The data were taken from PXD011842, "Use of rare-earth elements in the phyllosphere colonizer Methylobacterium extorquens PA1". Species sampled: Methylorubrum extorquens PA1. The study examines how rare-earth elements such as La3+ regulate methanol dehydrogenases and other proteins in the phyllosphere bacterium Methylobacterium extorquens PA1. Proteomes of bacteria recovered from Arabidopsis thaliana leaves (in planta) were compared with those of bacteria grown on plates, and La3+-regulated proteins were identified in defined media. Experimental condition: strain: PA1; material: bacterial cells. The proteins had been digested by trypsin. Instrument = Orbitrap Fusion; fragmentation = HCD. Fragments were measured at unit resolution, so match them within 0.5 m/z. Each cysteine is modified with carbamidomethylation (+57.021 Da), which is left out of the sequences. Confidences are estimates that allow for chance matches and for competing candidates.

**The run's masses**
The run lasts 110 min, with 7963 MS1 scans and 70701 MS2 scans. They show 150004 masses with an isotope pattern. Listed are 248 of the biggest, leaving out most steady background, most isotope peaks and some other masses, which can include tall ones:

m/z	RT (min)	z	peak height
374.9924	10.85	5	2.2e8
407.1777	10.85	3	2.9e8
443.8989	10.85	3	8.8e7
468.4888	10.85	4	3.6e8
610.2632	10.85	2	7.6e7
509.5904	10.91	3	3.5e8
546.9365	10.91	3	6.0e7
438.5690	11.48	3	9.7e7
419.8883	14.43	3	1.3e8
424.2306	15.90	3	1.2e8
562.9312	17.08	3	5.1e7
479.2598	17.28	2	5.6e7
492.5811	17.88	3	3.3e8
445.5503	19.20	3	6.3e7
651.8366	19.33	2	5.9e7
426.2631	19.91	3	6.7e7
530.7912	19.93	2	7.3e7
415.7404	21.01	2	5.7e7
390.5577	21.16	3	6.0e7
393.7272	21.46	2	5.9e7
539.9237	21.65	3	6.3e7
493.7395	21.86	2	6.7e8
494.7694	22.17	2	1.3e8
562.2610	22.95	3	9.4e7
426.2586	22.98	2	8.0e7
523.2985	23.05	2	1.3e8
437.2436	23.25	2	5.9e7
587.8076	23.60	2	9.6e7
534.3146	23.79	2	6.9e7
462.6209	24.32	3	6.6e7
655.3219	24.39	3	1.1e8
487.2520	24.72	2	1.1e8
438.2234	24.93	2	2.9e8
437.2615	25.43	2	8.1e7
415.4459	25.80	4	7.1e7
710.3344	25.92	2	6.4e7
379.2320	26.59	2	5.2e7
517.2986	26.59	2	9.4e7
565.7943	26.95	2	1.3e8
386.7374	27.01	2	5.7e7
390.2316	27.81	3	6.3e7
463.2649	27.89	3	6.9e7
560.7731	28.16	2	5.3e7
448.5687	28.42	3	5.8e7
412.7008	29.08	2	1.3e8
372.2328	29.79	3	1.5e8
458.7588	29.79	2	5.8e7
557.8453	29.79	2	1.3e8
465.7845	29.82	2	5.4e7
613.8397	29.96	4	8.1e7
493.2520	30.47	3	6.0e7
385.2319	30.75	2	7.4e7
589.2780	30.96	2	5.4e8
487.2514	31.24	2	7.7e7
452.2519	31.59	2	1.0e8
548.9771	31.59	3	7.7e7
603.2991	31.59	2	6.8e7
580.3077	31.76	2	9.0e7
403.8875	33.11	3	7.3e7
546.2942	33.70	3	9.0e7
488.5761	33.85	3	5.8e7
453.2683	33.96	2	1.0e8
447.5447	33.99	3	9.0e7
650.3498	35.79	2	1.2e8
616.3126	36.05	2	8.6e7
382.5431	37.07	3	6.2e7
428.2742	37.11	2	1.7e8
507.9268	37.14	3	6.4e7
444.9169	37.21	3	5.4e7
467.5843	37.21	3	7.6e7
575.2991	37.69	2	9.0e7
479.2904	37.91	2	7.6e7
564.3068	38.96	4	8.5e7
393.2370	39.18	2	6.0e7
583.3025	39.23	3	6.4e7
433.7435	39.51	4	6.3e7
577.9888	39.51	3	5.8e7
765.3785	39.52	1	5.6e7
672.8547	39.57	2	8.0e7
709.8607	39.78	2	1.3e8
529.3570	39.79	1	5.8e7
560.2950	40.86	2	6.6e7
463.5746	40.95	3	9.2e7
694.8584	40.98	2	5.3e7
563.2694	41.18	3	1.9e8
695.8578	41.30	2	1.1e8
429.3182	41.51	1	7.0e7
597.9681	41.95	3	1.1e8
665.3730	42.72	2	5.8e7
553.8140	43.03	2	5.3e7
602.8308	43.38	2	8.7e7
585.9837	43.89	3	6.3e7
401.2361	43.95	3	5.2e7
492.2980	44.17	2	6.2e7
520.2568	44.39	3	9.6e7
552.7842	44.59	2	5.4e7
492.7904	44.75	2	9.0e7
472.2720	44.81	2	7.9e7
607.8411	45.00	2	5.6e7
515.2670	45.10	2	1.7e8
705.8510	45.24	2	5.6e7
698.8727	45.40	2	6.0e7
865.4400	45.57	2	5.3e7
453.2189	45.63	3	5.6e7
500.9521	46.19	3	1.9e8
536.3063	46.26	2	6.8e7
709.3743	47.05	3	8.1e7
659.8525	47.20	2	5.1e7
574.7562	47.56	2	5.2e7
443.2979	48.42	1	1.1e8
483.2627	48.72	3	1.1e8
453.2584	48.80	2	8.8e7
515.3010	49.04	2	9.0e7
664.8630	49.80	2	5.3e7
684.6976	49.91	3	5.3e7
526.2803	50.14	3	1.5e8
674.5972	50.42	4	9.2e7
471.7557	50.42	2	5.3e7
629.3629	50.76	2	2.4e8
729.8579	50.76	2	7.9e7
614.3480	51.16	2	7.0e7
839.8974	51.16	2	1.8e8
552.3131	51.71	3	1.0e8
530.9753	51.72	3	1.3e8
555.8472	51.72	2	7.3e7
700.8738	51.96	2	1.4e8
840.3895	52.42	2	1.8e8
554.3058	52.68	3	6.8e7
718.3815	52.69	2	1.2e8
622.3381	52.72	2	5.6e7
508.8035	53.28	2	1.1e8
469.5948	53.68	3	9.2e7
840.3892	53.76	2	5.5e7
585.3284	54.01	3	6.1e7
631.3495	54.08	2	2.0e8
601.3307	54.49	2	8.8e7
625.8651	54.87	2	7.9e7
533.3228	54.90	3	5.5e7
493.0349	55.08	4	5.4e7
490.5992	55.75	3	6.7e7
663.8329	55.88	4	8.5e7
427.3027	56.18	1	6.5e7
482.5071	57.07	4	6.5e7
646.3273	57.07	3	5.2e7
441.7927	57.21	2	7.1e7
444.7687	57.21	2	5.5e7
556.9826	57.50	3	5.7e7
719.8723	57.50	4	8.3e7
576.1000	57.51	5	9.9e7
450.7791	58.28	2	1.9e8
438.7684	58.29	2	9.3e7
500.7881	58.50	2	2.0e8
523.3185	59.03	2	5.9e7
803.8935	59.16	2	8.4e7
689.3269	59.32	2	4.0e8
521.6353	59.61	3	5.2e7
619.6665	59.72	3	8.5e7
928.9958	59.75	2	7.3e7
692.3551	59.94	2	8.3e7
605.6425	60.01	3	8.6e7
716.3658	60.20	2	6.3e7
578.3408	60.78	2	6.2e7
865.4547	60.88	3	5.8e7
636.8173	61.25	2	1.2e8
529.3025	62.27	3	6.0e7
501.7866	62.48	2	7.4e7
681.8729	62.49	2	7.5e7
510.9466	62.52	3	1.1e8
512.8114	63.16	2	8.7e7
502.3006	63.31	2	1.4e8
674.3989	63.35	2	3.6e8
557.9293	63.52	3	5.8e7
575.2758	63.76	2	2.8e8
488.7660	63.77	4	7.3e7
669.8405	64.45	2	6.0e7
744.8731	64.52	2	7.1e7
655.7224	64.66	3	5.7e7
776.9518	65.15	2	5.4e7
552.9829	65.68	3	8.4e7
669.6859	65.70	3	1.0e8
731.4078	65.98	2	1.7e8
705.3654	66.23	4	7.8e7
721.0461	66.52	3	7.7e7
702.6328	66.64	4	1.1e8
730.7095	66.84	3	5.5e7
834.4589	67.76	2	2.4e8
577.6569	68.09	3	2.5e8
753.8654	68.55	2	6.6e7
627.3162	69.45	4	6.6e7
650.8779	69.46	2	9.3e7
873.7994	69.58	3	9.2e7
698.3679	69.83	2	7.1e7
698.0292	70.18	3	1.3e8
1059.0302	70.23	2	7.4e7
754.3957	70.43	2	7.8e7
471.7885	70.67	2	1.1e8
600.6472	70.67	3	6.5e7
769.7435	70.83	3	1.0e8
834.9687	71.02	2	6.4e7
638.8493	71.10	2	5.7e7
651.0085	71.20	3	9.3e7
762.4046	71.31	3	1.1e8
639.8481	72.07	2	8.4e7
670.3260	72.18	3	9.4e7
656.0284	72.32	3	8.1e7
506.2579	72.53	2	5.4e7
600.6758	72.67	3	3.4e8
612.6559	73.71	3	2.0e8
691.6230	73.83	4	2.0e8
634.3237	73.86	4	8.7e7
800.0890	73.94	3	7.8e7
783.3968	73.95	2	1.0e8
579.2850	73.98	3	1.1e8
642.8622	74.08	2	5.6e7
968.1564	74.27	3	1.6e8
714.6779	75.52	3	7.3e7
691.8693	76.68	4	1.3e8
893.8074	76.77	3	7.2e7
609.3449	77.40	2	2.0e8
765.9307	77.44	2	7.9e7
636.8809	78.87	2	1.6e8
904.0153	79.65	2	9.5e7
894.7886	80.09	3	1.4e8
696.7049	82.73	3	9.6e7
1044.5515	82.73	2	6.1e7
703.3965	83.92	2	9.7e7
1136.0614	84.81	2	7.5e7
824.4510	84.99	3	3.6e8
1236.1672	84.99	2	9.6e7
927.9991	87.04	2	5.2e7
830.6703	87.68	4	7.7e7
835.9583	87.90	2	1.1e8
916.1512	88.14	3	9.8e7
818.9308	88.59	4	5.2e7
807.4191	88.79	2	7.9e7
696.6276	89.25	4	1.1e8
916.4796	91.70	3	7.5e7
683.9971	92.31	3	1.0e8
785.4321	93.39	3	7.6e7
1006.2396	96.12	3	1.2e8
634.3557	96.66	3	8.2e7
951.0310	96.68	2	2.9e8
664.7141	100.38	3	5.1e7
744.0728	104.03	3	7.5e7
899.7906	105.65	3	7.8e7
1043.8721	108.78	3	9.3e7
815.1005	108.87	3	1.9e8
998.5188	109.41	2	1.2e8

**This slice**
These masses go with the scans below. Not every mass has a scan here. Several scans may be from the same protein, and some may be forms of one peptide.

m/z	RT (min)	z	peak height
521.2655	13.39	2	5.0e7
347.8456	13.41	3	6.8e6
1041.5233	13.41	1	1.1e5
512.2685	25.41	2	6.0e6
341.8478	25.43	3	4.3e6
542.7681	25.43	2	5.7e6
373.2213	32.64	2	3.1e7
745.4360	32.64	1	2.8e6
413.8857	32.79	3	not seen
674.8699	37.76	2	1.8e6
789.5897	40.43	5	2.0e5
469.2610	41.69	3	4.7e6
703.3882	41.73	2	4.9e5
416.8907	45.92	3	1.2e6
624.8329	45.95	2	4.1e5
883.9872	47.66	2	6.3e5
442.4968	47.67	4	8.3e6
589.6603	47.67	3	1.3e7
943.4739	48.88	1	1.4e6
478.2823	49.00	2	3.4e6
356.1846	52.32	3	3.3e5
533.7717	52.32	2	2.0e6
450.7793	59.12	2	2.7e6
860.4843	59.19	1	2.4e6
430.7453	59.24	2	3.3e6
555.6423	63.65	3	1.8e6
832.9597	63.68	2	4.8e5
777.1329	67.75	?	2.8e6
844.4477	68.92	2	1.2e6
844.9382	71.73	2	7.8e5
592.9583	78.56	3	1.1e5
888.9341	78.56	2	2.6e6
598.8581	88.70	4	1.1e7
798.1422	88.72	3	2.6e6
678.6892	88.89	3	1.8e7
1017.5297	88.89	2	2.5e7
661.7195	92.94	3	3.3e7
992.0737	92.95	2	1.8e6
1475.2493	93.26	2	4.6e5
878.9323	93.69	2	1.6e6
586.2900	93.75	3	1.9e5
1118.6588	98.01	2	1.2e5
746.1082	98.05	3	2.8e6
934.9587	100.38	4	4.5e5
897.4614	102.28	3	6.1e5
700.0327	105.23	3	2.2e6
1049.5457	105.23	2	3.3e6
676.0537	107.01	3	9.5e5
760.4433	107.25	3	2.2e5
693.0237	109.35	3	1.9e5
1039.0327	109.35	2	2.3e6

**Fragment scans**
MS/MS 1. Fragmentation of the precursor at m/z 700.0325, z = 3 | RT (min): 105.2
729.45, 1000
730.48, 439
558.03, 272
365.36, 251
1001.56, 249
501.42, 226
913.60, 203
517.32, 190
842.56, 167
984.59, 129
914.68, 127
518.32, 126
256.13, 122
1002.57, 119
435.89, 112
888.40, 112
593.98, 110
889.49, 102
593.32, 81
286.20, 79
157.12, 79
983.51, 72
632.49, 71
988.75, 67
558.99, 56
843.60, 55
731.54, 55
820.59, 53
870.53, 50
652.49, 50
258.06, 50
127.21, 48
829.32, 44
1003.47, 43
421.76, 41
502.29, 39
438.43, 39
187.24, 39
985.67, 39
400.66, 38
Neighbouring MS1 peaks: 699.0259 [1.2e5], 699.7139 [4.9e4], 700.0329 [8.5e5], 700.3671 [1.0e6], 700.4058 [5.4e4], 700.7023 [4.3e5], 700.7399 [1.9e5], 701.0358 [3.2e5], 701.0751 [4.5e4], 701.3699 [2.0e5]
Interpreted peaks: y5+ 517.32, y7+ 729.45, y7++ 365.36, y8+ 842.56, y8++ 421.76, y9+ 913.60, y10+ 984.59, b2+ 286.20, b8+ 888.40, b9+ 1001.56, b9++ 501.42, b10++ 558.03, b11++ 593.32, y1-H2O+ 157.12, b9-H2O+ 983.51, y7+ isotope 730.48, y8+ isotope 843.60, y9+ isotope 914.68, y10+ isotope 985.67, b9+ isotope 1002.57
Peptide call: VWDEDATALLAALPDASLAR
Conf.: very likely, 90%

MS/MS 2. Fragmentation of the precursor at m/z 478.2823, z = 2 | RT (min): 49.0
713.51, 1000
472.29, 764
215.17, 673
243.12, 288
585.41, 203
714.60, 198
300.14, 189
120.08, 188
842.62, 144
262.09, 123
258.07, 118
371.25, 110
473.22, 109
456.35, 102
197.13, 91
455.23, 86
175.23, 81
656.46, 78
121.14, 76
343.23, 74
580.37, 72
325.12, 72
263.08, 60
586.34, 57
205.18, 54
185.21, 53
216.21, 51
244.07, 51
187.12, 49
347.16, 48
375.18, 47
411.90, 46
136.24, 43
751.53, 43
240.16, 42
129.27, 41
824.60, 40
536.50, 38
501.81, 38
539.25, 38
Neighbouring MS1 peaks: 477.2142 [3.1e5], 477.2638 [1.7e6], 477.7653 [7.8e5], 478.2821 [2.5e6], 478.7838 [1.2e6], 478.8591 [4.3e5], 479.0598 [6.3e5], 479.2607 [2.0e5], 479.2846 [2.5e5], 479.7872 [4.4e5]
Interpreted peaks: y1+ 175.23, y3+ 375.18, y4+ 472.29, y5+ 585.41, y6+ 656.46, y7+ 713.51, y8+ 842.62, b2+ 243.12, b3+ 300.14, b4+ 371.25, y4-NH3+ 455.23, y8-H2O+ 824.60, a2+ 215.17, a4+ 343.23, a5+ 456.35, y4+ isotope 473.22, y5+ isotope 586.34, y7+ isotope 714.60
Peptide call: LEGALPSLR
Conf.: toss-up, 50%
Other possibilities: IEGALPSLR, toss-up, 50%

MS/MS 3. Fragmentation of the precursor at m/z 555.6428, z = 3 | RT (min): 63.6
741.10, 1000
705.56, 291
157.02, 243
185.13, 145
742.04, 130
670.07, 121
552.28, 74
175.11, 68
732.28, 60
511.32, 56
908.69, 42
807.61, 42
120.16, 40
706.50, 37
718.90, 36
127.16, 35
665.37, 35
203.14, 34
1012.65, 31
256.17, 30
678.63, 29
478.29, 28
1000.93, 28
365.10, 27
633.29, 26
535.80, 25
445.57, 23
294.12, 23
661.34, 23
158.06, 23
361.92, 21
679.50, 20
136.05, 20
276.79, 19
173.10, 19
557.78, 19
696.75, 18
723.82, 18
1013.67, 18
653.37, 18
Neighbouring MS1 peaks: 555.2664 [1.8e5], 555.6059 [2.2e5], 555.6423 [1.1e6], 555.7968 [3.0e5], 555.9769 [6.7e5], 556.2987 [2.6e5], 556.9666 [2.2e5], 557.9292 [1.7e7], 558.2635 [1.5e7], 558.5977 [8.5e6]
Interpreted peaks: y1+ 175.11, y4+ 552.28, y5+ 665.37, y8+ 1012.65, y11++ 670.07, y12++ 705.56, y13++ 741.10, b2+ 185.13, b3+ 256.17, b7+ 653.37, y1-H2O+ or a2+ 157.02, F immonium 120.16, Y immonium 136.05, y8+ isotope 1013.67
Peptide call: ALAAGRLPSYLTFER
Conf.: near certain, 99%

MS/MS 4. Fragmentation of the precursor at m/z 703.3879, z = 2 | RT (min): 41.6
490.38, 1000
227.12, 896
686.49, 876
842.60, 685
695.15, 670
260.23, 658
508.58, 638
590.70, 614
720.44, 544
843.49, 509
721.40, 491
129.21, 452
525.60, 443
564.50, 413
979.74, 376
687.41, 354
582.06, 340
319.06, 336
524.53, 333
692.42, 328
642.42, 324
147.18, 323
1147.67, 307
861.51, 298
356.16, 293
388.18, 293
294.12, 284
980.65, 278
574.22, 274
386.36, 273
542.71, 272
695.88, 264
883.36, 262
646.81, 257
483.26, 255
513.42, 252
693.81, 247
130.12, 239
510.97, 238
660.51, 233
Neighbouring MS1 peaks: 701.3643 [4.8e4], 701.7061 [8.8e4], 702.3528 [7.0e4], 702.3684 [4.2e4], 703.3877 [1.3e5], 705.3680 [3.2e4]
Interpreted peaks: y1+ 147.18, y2+ 260.23, y6+ 686.49, y8+ 842.60, y9+ 979.74, y9++ 490.38, y11++ 590.70, y12++ 646.81, b2+ 227.12, b3+ 356.16, b5+ 564.50, b7+ 720.44, b11++ 574.22, y1-H2O+ 129.21, y6+ isotope 687.41, y9+ isotope 980.65
Peptide call: LLEAHGVPEAELK
Conf.: near certain, 99%

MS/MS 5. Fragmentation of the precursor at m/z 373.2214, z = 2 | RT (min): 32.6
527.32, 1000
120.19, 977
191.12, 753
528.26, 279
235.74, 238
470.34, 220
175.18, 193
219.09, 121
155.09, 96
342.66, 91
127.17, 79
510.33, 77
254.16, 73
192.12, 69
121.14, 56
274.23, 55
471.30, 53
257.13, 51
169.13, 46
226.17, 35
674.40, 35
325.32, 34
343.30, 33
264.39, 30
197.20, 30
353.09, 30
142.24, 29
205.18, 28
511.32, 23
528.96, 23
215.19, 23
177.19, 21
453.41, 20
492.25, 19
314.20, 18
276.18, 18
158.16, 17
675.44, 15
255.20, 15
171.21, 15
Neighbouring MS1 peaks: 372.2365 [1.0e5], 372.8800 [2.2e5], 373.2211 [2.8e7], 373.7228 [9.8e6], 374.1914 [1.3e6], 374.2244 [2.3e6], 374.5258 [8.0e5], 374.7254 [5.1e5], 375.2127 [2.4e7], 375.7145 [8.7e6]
Interpreted peaks: y1+ 175.18, y2+ 274.23, y4+ 470.34, y4++ 235.74, y5+ 527.32, y6+ 674.40, b2+ 219.09, b3+ 276.18, y2-NH3+ 257.13, y5-NH3+ 510.33, a2+ 191.12, F immonium 120.19, y4+ isotope 471.30, y5-NH3+ isotope 511.32, y5+ isotope 528.26, y6+ isotope 675.44
Peptide call: AFGPVVR
Conf.: very likely, 85%

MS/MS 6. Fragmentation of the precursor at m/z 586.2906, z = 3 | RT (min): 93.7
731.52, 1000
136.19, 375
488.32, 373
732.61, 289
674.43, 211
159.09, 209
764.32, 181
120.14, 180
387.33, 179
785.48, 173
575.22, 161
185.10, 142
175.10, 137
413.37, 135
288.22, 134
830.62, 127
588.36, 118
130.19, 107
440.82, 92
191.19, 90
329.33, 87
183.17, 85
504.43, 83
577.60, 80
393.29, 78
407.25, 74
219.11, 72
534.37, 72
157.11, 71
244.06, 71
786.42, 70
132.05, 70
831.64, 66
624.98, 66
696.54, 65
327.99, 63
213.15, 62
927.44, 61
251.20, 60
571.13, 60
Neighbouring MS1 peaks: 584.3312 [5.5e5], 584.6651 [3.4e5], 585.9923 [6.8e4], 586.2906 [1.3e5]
Interpreted peaks: y1+ 175.10, y3+ 387.33, y4+ 488.32, y5+ 674.43, y6+ 731.52, y7+ 830.62, b2+ 219.11, b5+ 534.37, b7+ 764.32, b8+ 927.44, y1-H2O+ 157.11, b3-H2O+ 288.22, a2+ 191.19, a4+ 393.29, F immonium 120.14, Y immonium 136.19, W immonium 159.09, y6+ isotope 732.61, y7+ isotope 831.64
Peptide call: FASDIDDYVGWTLVR
Conf.: near certain, 99%

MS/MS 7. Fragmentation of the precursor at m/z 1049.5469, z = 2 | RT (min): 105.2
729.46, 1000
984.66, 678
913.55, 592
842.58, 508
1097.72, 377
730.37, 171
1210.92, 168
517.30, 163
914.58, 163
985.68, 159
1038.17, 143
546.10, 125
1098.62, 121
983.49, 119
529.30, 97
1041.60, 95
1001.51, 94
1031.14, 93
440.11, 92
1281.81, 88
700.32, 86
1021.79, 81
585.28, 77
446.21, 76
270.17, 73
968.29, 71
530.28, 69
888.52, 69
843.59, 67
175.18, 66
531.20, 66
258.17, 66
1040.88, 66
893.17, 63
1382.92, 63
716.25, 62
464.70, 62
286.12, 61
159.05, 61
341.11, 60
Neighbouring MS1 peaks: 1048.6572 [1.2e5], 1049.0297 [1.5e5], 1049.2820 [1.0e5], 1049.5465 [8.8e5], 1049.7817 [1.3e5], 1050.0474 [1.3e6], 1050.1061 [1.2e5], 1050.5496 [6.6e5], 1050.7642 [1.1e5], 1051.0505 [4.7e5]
Same neutral mass as scan 1, in a different charge state and at about the same time. Recurring here: scan 1's b2+, b8+, b9+, y5+, y7+, y8+, y9+ and y10+.
Interpreted peaks: y1+ 175.18, y4+ 446.21, y5+ 517.30, y7+ 729.46, y8+ 842.58, y9+ 913.55, y10+ 984.66, y11+ 1097.72, y12+ 1210.92, y13+ 1281.81, y14+ 1382.92, b2+ 286.12, b4+ 530.28, b6+ 716.25, b8+ 888.52, b9+ 1001.51, b9-H2O+ 983.49, a2+ 258.17, W immonium 159.05, y7+ isotope 730.37, y8+ isotope 843.59, y9+ isotope 914.58, y10+ isotope 985.68, y11+ isotope 1098.62
Peptide call: VWDEDATALLAALPDASLAR
Conf.: near certain, 99%

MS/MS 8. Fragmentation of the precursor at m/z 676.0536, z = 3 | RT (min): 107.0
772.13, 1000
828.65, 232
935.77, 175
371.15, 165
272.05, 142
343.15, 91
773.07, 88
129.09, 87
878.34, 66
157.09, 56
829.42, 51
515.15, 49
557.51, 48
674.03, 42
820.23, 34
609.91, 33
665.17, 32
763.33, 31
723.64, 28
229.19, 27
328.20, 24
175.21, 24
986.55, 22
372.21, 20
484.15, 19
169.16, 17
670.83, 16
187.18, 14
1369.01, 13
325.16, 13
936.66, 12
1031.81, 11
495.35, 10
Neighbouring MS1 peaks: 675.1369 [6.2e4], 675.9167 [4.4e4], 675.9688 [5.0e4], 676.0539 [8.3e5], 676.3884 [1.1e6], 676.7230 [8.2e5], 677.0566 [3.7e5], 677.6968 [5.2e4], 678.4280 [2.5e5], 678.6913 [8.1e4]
Interpreted peaks: y1+ 175.21, y4+ 557.51, y10++ 609.91, y11++ 674.03, y12++ 723.64, y13++ 772.13, y13+++ 515.15, y14++ 828.65, y15++ 878.34, y16++ 935.77, b2+ 272.05, b3+ 371.15, a1+ 129.09, a3+ 343.15, b3+ isotope 372.21
Peptide call: [+43.0058]-IDVLPVQGINVYDILRR
Conf.: very likely, 85%

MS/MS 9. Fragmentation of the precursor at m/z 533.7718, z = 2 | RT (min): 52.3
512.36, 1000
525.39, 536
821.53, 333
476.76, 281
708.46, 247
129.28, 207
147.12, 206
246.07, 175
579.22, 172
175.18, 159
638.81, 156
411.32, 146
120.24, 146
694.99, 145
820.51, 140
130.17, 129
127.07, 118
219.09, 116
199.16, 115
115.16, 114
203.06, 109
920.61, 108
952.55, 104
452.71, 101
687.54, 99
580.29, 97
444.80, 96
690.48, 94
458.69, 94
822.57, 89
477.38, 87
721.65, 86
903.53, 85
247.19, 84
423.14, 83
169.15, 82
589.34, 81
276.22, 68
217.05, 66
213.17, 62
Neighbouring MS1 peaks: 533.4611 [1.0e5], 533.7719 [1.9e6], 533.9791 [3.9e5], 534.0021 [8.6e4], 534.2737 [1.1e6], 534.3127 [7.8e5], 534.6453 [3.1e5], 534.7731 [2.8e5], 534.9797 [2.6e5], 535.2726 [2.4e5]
Interpreted peaks: y1+ 147.12, y2+ 276.22, y3+ 423.14, y4+ 579.22, y5+ 708.46, y6+ 821.53, y6++ 411.32, y7+ 952.55, y7++ 476.76, b1+ 115.16, b2+ 246.07, b7+ 920.61, y1-H2O+ 129.28, y5-H2O+ 690.48, b7-NH3+ 903.53, F immonium 120.24, y6+ isotope 822.57
Peptide call: [+43.0058]-AMIERFEK
Conf.: very likely, 90%

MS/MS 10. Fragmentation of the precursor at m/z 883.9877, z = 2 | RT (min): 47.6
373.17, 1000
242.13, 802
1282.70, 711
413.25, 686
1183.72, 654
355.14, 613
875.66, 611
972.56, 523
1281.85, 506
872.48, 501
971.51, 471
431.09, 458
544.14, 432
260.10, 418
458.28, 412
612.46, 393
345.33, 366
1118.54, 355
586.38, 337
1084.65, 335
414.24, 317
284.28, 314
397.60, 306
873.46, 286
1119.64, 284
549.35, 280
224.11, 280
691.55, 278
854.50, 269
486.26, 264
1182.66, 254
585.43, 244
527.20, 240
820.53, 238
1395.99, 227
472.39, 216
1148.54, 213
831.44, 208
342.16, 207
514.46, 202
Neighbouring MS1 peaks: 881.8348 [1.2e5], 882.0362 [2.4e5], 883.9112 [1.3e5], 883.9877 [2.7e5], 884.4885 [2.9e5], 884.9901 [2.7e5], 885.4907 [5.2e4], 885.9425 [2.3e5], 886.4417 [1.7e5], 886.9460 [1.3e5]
Interpreted peaks: y2+ 284.28, y5+ 612.46, y10+ 1182.66, y11+ 1281.85, b3+ 260.10, b4+ 373.17, b5+ 486.26, b6+ 585.43, b3-H2O+ 242.13, b4-H2O+ 355.14, a4+ 345.33
Peptide call: ASTLIVVDDIKVDNHK
Conf.: very likely, 90%

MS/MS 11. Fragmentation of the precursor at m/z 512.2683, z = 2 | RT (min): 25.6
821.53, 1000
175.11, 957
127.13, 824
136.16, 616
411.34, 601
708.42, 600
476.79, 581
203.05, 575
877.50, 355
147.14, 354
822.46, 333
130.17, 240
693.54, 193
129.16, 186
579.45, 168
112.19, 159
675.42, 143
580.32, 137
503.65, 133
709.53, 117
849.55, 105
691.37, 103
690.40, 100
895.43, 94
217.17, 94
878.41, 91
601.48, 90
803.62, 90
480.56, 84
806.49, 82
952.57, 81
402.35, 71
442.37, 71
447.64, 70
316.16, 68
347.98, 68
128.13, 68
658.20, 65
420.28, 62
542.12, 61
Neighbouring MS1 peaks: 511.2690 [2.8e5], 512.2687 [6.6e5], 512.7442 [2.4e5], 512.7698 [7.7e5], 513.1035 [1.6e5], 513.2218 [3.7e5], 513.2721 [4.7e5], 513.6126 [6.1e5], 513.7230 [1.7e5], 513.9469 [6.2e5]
Against scan 9, this peptide measures about 43.01 Da lighter. The peaks in common include scan 9's y1+, y4+, y5+, y6+, y6++, y7+ and y7++. Shifted by that mass: scan 9's b2+ to 203.05, b7+ to 877.50.
Interpreted peaks: y1+ 147.14, y4+ 579.45, y5+ 708.42, y6+ 821.53, y6++ 411.34, y7+ 952.57, y7++ 476.79, b2+ 203.05, b3+ 316.16, b5+ 601.48, b7+ 877.50, y1-H2O+ 129.16, y1-NH3+ 130.17, y5-H2O+ 690.40, y5-NH3+ 691.37, y6-H2O++ 402.35, a2+ 175.11, precursor-H2O++ 503.65, y5+ isotope 709.53, y6+ isotope 822.46, b7+ isotope 878.41
Peptide call: AMIERFEK
Conf.: near certain, 99%

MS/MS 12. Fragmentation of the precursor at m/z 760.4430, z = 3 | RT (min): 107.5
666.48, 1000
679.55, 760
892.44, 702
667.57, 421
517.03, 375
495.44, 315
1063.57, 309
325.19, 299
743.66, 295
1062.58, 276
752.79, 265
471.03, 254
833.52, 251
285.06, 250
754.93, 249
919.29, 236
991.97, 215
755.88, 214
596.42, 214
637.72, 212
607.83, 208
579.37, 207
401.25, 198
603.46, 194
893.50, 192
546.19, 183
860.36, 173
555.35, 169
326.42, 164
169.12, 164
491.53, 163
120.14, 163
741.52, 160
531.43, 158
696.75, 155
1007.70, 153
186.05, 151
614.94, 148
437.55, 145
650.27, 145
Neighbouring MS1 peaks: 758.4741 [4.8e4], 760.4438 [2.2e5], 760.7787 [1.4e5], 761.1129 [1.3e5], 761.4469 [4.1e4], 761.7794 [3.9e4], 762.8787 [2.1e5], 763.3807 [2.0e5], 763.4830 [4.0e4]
Interpreted peaks: y3+ 401.25, y5+ 679.55, y7+ 892.44, y9+ 1062.58, b3+ 325.19, b12++ 637.72, y13-H2O++ 741.52
Peptide call: [+43.0058]-AIPKIDVLPVQGINVYDILR
Conf.: long shot, 35%

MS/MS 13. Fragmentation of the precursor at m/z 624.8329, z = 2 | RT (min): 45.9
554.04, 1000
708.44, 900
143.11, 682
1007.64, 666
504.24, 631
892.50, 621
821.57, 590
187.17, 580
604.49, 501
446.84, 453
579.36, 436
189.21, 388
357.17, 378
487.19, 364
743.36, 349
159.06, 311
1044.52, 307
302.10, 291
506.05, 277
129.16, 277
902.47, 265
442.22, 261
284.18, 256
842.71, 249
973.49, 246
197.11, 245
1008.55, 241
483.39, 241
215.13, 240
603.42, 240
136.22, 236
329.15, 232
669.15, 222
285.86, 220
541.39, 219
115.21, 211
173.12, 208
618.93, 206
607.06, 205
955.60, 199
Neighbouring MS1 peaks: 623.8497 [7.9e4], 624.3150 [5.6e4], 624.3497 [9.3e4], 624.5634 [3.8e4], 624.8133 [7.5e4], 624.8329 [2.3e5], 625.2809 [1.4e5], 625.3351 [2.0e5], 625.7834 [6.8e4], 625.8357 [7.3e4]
Interpreted peaks: y4+ 579.36, y5+ 708.44, y6+ 821.57, y7+ 892.50, y7++ 446.84, y8+ 1007.64, y8++ 504.24, y9++ 554.04, b2+ 143.11, b4+ 357.17, b6+ 541.39, b9+ 955.60, y1-H2O+ 129.16, a2+ 115.21, a4+ 329.15, y8+ isotope 1008.55
Peptide call: AAVDALEERFK
Conf.: near certain, 99%

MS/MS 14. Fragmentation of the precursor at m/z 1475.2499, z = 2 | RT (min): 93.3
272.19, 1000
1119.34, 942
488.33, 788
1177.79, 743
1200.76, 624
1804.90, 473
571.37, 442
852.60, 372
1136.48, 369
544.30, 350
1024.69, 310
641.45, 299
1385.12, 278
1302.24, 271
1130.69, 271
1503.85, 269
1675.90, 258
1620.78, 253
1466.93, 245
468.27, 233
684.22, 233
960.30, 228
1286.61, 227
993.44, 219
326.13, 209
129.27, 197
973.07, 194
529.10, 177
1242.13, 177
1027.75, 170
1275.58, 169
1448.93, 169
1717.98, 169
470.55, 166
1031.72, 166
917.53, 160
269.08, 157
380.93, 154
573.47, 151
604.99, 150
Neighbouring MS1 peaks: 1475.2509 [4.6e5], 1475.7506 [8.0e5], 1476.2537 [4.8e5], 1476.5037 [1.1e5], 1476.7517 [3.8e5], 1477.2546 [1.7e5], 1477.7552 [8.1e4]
Interpreted peaks: y2+ 272.19, y5+ 571.37, y16+ 1717.98, y17+ 1804.90, y19++ 960.30, b4+ 488.33, b9+ 1031.72, b17+ 1675.90, b13-NH3+ 1286.61, a5+ 573.47, a13+ or b25++ 1275.58
Peptide call: MKLDITTLDGGSAGSVELNEAIYGLEPR
Conf.: very likely, 90%

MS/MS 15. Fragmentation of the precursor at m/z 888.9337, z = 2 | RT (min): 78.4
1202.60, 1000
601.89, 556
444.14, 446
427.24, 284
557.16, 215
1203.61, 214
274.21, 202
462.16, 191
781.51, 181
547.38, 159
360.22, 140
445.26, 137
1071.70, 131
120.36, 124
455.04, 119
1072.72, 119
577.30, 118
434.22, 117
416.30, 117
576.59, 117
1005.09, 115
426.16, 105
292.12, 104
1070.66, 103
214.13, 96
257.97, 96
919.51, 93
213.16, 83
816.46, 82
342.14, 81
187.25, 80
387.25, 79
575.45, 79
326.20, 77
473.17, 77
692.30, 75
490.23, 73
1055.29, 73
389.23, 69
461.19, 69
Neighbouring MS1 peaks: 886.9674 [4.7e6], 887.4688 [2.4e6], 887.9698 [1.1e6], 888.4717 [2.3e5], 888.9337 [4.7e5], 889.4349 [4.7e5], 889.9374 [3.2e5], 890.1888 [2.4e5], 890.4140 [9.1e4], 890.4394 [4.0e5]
Interpreted peaks: y2+ 274.21, y3+ 389.23, y5+ 577.30, y6+ 692.30, y8+ 919.51, y11+ 1202.60, y11++ 601.89, b3+ 257.97, b5+ 462.16, b6+ 575.45, b4-H2O+ 387.25, b5-H2O+ 444.14, b6-H2O+ 557.16, a5+ 434.22, a6+ 547.38, b5-H2O+ isotope 445.26, y11+ isotope 1203.61
Peptide call: GLSFGIPGEQVDGMDVR
Conf.: near certain, 99%

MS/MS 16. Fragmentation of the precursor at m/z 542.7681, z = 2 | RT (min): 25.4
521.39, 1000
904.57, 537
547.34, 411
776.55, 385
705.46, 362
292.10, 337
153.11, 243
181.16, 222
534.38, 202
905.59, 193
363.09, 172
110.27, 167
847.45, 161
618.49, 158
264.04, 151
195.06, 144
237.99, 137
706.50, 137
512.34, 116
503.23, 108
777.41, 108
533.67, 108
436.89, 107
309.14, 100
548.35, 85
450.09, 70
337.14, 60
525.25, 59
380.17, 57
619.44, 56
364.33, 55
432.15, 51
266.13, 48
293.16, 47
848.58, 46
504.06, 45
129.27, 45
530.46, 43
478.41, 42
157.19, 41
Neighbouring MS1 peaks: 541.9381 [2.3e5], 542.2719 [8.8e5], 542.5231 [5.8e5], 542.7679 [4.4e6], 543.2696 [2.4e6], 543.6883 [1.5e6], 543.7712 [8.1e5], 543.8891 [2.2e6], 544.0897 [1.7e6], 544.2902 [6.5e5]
Interpreted peaks: y4+ 547.34, y5+ 618.49, y6+ 705.46, y7+ 776.55, y8+ 847.45, y9+ 904.57, b1+ 181.16, b2+ 237.99, b3+ 309.14, b4+ 380.17, y1-H2O+ 157.19, y4-NH3+ 530.46, a1+ 153.11, precursor-H2O++ 533.67, H immonium 110.27, y4+ isotope 548.35, y5+ isotope 619.44, y6+ isotope 706.50, y7+ isotope 777.41, y8+ isotope 848.58, y9+ isotope 905.59
Peptide call: [+43.0058]-HGAASAPQFR
Conf.: very likely, 90%

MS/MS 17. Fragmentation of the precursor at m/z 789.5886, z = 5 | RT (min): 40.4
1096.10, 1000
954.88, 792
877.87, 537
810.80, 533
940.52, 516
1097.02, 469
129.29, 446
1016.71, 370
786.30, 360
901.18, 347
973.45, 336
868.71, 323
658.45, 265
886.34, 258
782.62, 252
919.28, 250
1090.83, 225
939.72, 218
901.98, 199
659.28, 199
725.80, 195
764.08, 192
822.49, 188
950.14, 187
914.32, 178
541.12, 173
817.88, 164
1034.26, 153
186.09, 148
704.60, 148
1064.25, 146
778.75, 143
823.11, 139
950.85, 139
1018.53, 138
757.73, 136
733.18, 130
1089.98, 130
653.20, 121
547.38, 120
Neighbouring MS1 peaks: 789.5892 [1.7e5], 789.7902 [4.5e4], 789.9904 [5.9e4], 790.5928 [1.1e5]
Interpreted peaks: y8+ 1018.53, y13++ 810.80, y22+++ 877.87, y23+++ 901.18, y24+++ 939.72, y25+++ 973.45, b2+ 129.29, b3+ 186.09, b8+ 658.45
Peptide call: GAGSEAGKPAAETDAPQHRPAPNIPQFTKDEDLHAYR with an M+1 precursor
Conf.: likely, 75%

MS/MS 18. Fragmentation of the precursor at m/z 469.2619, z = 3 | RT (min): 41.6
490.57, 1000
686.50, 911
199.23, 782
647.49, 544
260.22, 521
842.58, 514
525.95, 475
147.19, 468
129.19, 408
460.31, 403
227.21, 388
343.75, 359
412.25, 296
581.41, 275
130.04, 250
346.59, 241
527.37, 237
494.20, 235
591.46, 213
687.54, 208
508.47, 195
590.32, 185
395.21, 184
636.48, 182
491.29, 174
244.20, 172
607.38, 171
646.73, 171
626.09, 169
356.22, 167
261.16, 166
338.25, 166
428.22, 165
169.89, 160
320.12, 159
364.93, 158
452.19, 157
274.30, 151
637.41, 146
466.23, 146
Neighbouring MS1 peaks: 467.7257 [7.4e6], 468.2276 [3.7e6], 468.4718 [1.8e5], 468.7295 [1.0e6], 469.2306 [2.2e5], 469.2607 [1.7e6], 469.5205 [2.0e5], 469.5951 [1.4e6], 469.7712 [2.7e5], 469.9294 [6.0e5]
The same neutral mass as scan 4, in a different charge state and at about the same time. Recurring here: scan 4's b2+, b3+, y1+, y2+, y6+, y8+, y9++ and y11++.
Interpreted peaks: y1+ 147.19, y2+ 260.22, y4+ 460.31, y6+ 686.50, y6++ 343.75, y8+ 842.58, y9++ 490.57, y10++ 525.95, y11++ 590.32, b2+ 227.21, b3+ 356.22, y1-H2O+ 129.19, y11-H2O++ 581.41, b3-H2O+ 338.25, a2+ 199.23, y6+ isotope 687.54
Peptide call: LLEAHGVPEAELK
Conf.: near certain, 99%

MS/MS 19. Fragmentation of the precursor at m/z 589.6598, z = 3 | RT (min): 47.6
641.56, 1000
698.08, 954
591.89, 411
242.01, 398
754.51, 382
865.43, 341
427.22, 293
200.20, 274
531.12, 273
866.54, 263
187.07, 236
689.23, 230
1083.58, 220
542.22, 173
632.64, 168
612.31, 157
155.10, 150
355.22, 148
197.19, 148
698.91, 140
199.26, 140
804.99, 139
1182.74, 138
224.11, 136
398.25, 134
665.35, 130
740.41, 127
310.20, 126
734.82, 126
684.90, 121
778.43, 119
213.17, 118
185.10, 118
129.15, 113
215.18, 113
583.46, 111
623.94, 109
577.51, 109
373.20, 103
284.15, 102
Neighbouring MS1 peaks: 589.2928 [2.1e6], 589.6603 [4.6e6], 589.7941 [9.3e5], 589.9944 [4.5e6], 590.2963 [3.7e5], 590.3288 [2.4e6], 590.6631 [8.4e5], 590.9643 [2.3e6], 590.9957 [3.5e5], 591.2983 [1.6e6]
Same neutral mass as scan 10, in a different charge state and at about the same time. The peaks in common include scan 10's b4+, y2+, y5+ and y10+.
Interpreted peaks: y2+ 284.15, y3+ 398.25, y5+ 612.31, y6+ 740.41, y7++ 427.22, y9+ 1083.58, y9++ 542.22, y10+ 1182.74, y10++ 591.89, y11++ 641.56, y12++ 698.08, y13++ 754.51, y14++ 804.99, b4+ 373.20, y1-H2O+ 129.15, b3-H2O+ 242.01, b4-H2O+ 355.22
Peptide call: ASTLIVVDDIKVDNHK
Conf.: near certain, 99%

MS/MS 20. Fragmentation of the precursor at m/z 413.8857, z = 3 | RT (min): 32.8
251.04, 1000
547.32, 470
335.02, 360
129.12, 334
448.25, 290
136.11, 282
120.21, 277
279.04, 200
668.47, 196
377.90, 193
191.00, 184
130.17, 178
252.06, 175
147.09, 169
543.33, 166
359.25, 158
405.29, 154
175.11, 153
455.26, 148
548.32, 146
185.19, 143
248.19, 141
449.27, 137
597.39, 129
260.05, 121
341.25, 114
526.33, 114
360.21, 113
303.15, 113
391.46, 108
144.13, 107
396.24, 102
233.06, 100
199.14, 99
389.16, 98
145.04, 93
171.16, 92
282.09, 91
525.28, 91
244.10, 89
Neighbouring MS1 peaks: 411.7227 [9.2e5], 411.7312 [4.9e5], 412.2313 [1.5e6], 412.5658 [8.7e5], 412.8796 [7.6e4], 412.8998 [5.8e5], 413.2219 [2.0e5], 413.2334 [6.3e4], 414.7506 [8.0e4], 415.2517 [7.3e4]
Interpreted peaks: y1+ 175.11, y3+ 389.16, y4+ 526.33, y5+ 597.39, y6+ 668.47, y6++ 335.02, y7++ 391.46, y9++ 455.26, b3+ 260.05
Peptide call: SGDAGALAAHLTR
Conf.: near certain, 99%

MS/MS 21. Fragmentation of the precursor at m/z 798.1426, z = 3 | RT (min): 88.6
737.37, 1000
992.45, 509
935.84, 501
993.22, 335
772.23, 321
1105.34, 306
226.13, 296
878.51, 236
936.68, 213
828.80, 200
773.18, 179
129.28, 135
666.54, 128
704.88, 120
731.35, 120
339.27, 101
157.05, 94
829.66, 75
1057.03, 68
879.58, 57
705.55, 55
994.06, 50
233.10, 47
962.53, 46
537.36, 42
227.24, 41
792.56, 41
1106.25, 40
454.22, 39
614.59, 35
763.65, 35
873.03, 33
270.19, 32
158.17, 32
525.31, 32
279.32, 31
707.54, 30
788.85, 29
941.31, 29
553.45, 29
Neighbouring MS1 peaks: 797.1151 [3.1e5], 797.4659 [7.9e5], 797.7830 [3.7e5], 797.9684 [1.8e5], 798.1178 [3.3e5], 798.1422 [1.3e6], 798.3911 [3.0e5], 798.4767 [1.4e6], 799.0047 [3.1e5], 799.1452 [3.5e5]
Compared with scan 8, the neutral mass is about 366.27 Da heavier. Shared peaks include scan 8's y13++, y14++, y15++ and y16++. Shifted by that mass: scan 8's b3+ to 737.37 (b7+ here).
Interpreted peaks: y4++ 279.32, y13++ 772.23, y14++ 828.80, y15++ 878.51, y16++ 935.84, y17++ 992.45, y18+++ 704.88, b7+ 737.37, a2+ or y1-H2O+ 157.05
Peptide call: AIPKIDVLPVQGINVYDILRR
Conf.: very likely, 90%

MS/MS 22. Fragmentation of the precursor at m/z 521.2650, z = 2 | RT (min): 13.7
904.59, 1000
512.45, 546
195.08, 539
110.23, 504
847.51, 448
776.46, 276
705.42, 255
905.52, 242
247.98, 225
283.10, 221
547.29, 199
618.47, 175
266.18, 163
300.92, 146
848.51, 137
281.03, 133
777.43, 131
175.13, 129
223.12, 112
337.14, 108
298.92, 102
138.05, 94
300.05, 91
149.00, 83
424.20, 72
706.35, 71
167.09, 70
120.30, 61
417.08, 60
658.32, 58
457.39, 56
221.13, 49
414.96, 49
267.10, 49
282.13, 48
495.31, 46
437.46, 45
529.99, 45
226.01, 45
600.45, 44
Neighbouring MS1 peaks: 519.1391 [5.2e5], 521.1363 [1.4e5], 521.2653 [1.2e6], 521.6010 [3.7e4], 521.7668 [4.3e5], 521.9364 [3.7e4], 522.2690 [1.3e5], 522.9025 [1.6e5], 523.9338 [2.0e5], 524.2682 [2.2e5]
Against scan 16, the neutral mass is about 43.01 Da lighter. Recurring here: that scan's y4+, y5+, y6+, y7+, y8+ and y9+. Moved by the same mass: scan 16's b2+ to 195.08, b3+ to 266.18, b4+ to 337.14.
Interpreted peaks: y1+ 175.13, y4+ 547.29, y5+ 618.47, y6+ 705.42, y7+ 776.46, y8+ 847.51, y9+ 904.59, b2+ 195.08, b3+ 266.18, b4+ 337.14, b5+ 424.20, b6+ 495.31, y5-H2O+ 600.45, a2+ 167.09, precursor-H2O++ 512.45, F immonium 120.30, y6+ isotope 706.35, y7+ isotope 777.43, y8+ isotope 848.51, y9+ isotope 905.52
Peptide call: HGAASAPQFR
Conf.: near certain, 99%

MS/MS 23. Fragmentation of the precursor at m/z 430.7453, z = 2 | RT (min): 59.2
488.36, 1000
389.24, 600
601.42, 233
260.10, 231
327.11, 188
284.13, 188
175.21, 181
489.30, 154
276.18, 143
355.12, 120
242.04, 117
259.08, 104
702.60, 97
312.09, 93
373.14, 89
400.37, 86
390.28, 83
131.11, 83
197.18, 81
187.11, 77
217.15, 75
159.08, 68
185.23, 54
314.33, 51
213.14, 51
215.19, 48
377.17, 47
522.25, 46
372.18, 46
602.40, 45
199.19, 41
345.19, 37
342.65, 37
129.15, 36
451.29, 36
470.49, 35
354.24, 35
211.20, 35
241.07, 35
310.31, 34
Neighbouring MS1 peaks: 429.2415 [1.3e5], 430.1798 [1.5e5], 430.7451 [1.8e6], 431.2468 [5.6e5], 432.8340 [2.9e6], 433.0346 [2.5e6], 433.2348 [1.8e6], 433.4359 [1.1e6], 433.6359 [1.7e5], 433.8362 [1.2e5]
Interpreted peaks: y1+ 175.21, y2+ 276.18, y3+ 389.24, y4+ 488.36, y5+ 601.42, y6+ 702.60, b1+ 159.08, b2+ 260.10, b3+ 373.14, y2-NH3+ 259.08, y3-NH3+ 372.18, b2-H2O+ 242.04, b3-H2O+ 355.12, a1+ 131.11, a3+ 345.19, y3+ isotope 390.28, y4+ isotope 489.30, y5+ isotope 602.40
Peptide call: [+43.0058]-DTLVLTR
Conf.: very likely, 85%

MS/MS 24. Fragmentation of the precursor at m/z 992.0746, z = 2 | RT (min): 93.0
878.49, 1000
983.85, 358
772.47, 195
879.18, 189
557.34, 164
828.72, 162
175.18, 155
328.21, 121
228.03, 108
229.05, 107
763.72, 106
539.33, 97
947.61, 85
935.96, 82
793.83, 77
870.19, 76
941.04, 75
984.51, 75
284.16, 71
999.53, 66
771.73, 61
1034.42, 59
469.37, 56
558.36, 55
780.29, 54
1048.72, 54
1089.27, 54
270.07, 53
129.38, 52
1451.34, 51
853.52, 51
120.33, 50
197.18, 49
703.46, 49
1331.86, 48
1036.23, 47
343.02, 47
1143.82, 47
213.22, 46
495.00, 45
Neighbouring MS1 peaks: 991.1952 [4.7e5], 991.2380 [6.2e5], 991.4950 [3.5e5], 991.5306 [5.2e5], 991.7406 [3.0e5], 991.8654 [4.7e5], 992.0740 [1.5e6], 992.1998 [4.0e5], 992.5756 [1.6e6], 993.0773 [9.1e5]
Relative to scan 8, the neutral mass is about 43.00 Da lighter. The peaks in common include scan 8's y1+, y4+, y14++, y15++ and y16++. Shifted by that mass: that scan's b3+ to 328.21.
Interpreted peaks: y1+ 175.18, y4+ 557.34, y8+ 1048.72, y14++ 828.72, y15++ 878.49, y16++ 935.96, b3+ 328.21, y4-H2O+ 539.33, y9-H2O+ 1143.82, y4+ isotope 558.36
Peptide call: IDVLPVQGINVYDILRR
Conf.: very likely, 90%

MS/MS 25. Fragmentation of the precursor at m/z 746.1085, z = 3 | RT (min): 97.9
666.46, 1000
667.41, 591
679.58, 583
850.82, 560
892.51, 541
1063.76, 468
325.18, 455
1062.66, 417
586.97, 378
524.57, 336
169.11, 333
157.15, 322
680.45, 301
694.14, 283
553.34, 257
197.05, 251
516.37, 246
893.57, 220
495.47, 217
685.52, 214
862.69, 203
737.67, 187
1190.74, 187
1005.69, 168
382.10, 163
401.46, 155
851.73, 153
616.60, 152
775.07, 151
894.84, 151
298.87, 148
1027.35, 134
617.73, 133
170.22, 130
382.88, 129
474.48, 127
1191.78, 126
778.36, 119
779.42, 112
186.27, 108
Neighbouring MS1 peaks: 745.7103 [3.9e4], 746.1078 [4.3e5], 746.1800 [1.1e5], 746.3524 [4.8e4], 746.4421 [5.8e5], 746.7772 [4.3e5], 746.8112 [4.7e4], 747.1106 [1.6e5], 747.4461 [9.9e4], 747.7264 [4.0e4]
Interpreted peaks: y3+ 401.46, y4+ 516.37, y5+ 679.58, y6+ 778.36, y7+ 892.51, y8+ 1005.69, y9+ 1062.66, y10+ 1190.74, y12++ 694.14, b7+ 737.67, b8+ 850.82, b9++ 474.48, b12++ 616.60, a5+ 495.47, a2+ or y1-H2O+ 157.15, y5+ isotope 680.45, b8+ isotope 851.73, y7+ isotope 893.57, y10+ isotope 1191.78
Peptide call: AIPKIDVLPVQGINVYDILR
Conf.: near certain, 99%

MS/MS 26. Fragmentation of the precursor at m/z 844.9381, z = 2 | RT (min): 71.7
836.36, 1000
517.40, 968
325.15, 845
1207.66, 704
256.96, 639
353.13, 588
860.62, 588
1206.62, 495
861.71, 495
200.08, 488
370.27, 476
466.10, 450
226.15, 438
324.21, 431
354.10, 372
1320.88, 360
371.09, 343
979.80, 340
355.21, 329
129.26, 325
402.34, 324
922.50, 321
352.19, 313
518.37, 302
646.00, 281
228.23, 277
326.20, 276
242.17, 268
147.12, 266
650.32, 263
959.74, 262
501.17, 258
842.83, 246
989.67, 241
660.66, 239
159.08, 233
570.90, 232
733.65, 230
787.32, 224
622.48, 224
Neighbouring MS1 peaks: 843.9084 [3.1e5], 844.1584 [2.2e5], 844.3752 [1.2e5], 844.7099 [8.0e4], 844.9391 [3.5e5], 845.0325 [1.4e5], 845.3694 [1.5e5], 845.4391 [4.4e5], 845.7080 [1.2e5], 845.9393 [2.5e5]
Interpreted peaks: y1+ 147.12, y4+ 402.34, y5+ 517.40, y8+ 860.62, y9+ 989.67, y11+ 1206.62, y12++ 660.66, b2+ 200.08, b3+ 256.96, b4+ 370.27, y1-H2O+ 129.26, y2-H2O+ 228.23, b4-H2O+ 352.19, precursor-H2O++ 836.36, y5+ isotope 518.37
Peptide call: QAGIIGCEPFVN[+0.9840]GVVK
Conf.: near certain, 98%

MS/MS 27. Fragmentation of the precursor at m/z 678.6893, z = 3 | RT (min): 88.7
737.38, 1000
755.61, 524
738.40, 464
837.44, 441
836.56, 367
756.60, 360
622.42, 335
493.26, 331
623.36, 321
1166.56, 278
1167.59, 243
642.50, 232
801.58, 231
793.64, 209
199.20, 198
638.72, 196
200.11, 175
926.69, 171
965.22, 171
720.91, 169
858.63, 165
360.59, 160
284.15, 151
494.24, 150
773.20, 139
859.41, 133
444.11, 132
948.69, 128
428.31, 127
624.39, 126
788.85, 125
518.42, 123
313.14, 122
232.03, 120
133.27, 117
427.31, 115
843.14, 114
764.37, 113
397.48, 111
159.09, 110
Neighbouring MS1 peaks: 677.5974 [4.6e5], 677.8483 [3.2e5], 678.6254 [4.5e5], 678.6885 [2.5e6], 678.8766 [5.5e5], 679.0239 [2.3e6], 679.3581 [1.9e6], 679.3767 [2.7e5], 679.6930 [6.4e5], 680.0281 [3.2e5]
Interpreted peaks: y2+ 232.03, y4+ 493.26, y5+ 622.42, y6+ 737.38, y7+ 836.56, y11+ 1166.56, y15++ 788.85, b3+ 284.15, b7+ 642.50, b8+ 755.61, y4+ isotope 494.24, y6+ isotope 738.40, y11+ isotope 1167.59
Peptide call: LGLSSALIIGGSEVDENFGR
Conf.: near certain, 99%

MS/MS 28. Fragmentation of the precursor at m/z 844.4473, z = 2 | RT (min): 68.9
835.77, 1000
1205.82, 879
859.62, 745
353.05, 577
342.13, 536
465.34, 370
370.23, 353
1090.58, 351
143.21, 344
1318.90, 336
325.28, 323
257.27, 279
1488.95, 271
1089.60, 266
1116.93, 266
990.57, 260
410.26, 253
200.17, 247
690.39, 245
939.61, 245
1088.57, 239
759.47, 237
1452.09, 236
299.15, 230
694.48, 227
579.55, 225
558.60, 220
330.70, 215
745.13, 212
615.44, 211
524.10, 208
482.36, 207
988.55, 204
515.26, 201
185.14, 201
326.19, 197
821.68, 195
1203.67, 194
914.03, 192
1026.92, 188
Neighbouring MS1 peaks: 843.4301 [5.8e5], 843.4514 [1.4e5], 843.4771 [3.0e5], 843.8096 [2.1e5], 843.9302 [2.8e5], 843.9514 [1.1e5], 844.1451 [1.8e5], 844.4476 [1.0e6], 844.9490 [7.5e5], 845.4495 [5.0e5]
Compared with scan 26, this peptide measures about 0.98 Da lighter. Shared peaks include that scan's b2+, b3+ and b4+.
Interpreted peaks: y6+ 615.44, y8+ 859.62, y9+ 988.55, y11+ 1205.82, y12+ 1318.90, y14+ 1488.95, y14++ 745.13, b2+ 200.17, b3+ 257.27, b4+ 370.23, b5-H2O+ 465.34, precursor-H2O++ 835.77
Peptide call: QAGIIGCEPFVNGVVK
Conf.: very likely, 90%

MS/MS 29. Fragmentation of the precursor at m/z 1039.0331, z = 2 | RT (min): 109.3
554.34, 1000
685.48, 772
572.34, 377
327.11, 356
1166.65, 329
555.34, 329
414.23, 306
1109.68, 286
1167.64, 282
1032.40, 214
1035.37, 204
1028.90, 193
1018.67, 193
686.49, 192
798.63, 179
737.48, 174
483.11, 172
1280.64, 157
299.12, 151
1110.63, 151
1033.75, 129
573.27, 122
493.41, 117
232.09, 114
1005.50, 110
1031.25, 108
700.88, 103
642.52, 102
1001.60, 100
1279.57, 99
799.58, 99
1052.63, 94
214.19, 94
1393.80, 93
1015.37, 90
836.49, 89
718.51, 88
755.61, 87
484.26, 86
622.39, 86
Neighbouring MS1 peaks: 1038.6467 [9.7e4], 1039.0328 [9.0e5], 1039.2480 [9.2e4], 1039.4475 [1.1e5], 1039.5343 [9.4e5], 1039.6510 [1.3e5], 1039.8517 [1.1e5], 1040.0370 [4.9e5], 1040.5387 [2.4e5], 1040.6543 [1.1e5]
Relative to scan 27, the neutral mass is about 43.01 Da heavier. The peaks in common include scan 27's y2+, y4+, y5+, y6+, y7+ and y11+. Moved by the same mass: scan 27's b3+ to 327.11, b7+ to 685.48, b8+ to 798.63.
Interpreted peaks: y2+ 232.09, y4+ 493.41, y5+ 622.39, y6+ 737.48, y7+ 836.49, y9+ 1052.63, y10+ 1109.68, y11+ 1166.65, y12+ 1279.57, b2+ 214.19, b3+ 327.11, b4+ 414.23, b6+ 572.34, b7+ 685.48, b8+ 798.63, b6-H2O+ 554.34, a3+ 299.12, b6-H2O+ isotope 555.34, b6+ isotope 573.27, b7+ isotope 686.49, b8+ isotope 799.58, y10+ isotope 1110.63, y11+ isotope 1167.64
Peptide call: [+43.0058]-LGLSSALIIGGSEVDENFGR
Conf.: very likely, 90%

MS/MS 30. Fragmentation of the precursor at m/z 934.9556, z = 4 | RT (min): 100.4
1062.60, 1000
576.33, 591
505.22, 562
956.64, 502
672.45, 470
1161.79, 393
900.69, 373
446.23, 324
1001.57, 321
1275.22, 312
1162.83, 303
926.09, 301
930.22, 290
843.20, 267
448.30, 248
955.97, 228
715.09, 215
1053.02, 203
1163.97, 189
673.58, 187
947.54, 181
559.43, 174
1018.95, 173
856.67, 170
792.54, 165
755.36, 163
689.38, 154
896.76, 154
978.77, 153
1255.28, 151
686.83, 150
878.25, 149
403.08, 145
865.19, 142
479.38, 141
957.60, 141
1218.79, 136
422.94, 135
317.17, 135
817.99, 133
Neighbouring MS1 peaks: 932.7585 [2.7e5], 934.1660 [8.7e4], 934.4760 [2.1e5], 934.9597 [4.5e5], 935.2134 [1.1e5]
Interpreted peaks: y3+ 317.17, y4+ 446.23, y5+ 559.43, y6+ 672.45, y8+ 900.69, y9+ 1001.57, y15++ 865.19, b17++ 956.64, b19++ 1062.60, b17-H2O++ 947.54, y6+ isotope 673.58
Peptide call: VREIVN[+0.9840]ESADFATHDPEPDPSELWTDILLEARA
Conf.: toss-up, 60%
Other possibilities: VR[+0.9840]EIVNESADFATHDPEPDPSELWTDILLEARA, long shot, 10%

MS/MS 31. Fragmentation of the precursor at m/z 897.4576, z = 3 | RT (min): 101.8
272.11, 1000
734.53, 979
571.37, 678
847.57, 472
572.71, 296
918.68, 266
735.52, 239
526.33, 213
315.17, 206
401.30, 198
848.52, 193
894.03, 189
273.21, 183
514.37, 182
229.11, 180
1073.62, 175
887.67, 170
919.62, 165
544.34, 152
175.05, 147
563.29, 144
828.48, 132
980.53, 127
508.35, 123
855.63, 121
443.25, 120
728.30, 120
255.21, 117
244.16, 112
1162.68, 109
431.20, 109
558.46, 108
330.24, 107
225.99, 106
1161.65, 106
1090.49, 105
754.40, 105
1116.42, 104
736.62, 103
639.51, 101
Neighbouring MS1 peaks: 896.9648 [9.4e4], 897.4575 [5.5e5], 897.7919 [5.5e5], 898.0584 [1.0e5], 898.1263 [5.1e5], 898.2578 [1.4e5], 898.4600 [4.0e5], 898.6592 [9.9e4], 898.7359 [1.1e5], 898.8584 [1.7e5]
Relative to scan 14, the neutral mass is about 259.13 Da lighter. Recurring here: that scan's y2+ and y5+. Shifted by that mass: that scan's b4+ to 229.11 (b2+ here).
Interpreted peaks: y1+ 175.05, y2+ 272.11, y3+ 401.30, y4+ 514.37, y5+ 571.37, y6+ 734.53, y7+ 847.57, y8+ 918.68, y10+ 1161.65, b2+ 229.11, b4+ 443.25, b5+ 544.34, y2-NH3+ 255.21, y17-H2O++ 894.03, b5-H2O+ 526.33, b6-H2O+ 639.51, b7-H2O+ 754.40, y6+ isotope 735.52, y7+ isotope 848.52, y8+ isotope 919.62
Peptide call: LDITTLDGGSAGSVELNEAIYGLEPR
Conf.: very likely, 90%

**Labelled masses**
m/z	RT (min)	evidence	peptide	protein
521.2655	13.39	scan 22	HGAASAPQFR	rplD
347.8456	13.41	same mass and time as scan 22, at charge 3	HGAASAPQFR	rplD
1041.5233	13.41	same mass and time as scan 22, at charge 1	HGAASAPQFR	rplD
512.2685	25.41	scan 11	AMIERFEK	rplD
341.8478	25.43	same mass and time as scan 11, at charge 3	AMIERFEK	rplD
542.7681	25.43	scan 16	[+43.0058]-HGAASAPQFR	rplD
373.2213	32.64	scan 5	AFGPVVR	rplD
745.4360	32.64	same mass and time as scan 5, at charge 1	AFGPVVR	rplD
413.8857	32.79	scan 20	SGDAGALAAHLTR	Glycosyltransferase family 4 protein (A0AAX3WPJ8)
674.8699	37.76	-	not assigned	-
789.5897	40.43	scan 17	GAGSEAGKPAAETDAPQHRPAPNIPQFTKDEDLHAYR with an M+1 precursor (uncertain)	pdhA, if the peptide is right
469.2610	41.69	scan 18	LLEAHGVPEAELK	pdhA
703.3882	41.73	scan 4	LLEAHGVPEAELK	pdhA
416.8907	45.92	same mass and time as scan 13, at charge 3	AAVDALEERFK	rplD
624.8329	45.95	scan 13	AAVDALEERFK	rplD
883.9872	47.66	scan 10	ASTLIVVDDIKVDNHK	rplD
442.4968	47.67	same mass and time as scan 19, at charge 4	ASTLIVVDDIKVDNHK	rplD
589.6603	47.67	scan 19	ASTLIVVDDIKVDNHK	rplD
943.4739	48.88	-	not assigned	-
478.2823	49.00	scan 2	LEGALPSLR (I or L uncertain)	trmB
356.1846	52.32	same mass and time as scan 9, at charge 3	[+43.0058]-AMIERFEK	rplD
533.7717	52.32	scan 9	[+43.0058]-AMIERFEK	rplD
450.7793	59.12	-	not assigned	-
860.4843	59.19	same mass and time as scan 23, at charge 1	[+43.0058]-DTLVLTR	rplD
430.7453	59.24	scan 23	[+43.0058]-DTLVLTR	rplD
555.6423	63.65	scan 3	ALAAGRLPSYLTFER	trmB
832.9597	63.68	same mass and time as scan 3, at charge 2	ALAAGRLPSYLTFER	trmB
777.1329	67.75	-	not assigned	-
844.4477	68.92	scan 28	QAGIIGCEPFVNGVVK	trmB
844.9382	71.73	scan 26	QAGIIGCEPFVN[+0.9840]GVVK	trmB
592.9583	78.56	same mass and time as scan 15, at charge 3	GLSFGIPGEQVDGMDVR	pdhA
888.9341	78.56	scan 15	GLSFGIPGEQVDGMDVR	pdhA
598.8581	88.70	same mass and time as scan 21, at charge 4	AIPKIDVLPVQGINVYDILRR	rplD
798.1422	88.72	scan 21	AIPKIDVLPVQGINVYDILRR	rplD
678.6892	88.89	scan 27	LGLSSALIIGGSEVDENFGR	rplD
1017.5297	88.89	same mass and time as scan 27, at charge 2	LGLSSALIIGGSEVDENFGR	rplD
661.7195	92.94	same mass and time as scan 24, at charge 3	IDVLPVQGINVYDILRR	rplD
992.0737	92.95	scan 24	IDVLPVQGINVYDILRR	rplD
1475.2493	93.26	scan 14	MKLDITTLDGGSAGSVELNEAIYGLEPR	rplD
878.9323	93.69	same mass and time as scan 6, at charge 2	FASDIDDYVGWTLVR	trmB
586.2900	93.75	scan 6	FASDIDDYVGWTLVR	trmB
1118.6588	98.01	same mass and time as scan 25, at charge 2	AIPKIDVLPVQGINVYDILR	rplD
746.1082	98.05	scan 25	AIPKIDVLPVQGINVYDILR	rplD
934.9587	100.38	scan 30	VREIVN[+0.9840]ESADFATHDPEPDPSELWTDILLEARA (uncertain)	pdhA, if the peptide is right
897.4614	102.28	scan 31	LDITTLDGGSAGSVELNEAIYGLEPR	rplD
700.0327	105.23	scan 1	VWDEDATALLAALPDASLAR	trmB
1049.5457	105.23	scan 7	VWDEDATALLAALPDASLAR	trmB
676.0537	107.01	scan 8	[+43.0058]-IDVLPVQGINVYDILRR	rplD
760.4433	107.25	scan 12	[+43.0058]-AIPKIDVLPVQGINVYDILR (only a guess)	rplD, if the peptide is right
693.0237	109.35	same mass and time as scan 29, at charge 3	[+43.0058]-LGLSSALIIGGSEVDENFGR	rplD
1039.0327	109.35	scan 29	[+43.0058]-LGLSSALIIGGSEVDENFGR	rplD

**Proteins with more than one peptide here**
- Scans 1, 2, 3, 6, 7, 26 and 28: 5 peptides of tRNA (guanine-N(7)-)-methyltransferase (trmB, A0A2N9ANV7, Methylorubrum extorquens). These scans cover residues 39-47, 91-106, 121-140, 180-194 and 227-241 of its 245 residues.
- Scans 4, 15 and 18: 2 peptides of Pyruvate dehydrogenase E1 component subunit alpha (pdhA, B7KRB6, Methylorubrum extorquens). These scans cover residues 220-236 and 299-311 of its 349 residues. Scans 17 and 30 may belong here too.
- Scans 5, 8, 9, 10, 11, 13, 14, 16, 19, 21, 22, 23, 24, 25, 27, 29 and 31: 12 peptides of Large ribosomal subunit protein uL4 (rplD, A9W4Q2, Methylorubrum extorquens). These scans cover residues 1-28, 74-83, 88-94, 119-134, 137-164 and 168-206 of its 206 residues. Scan 12 may belong here too.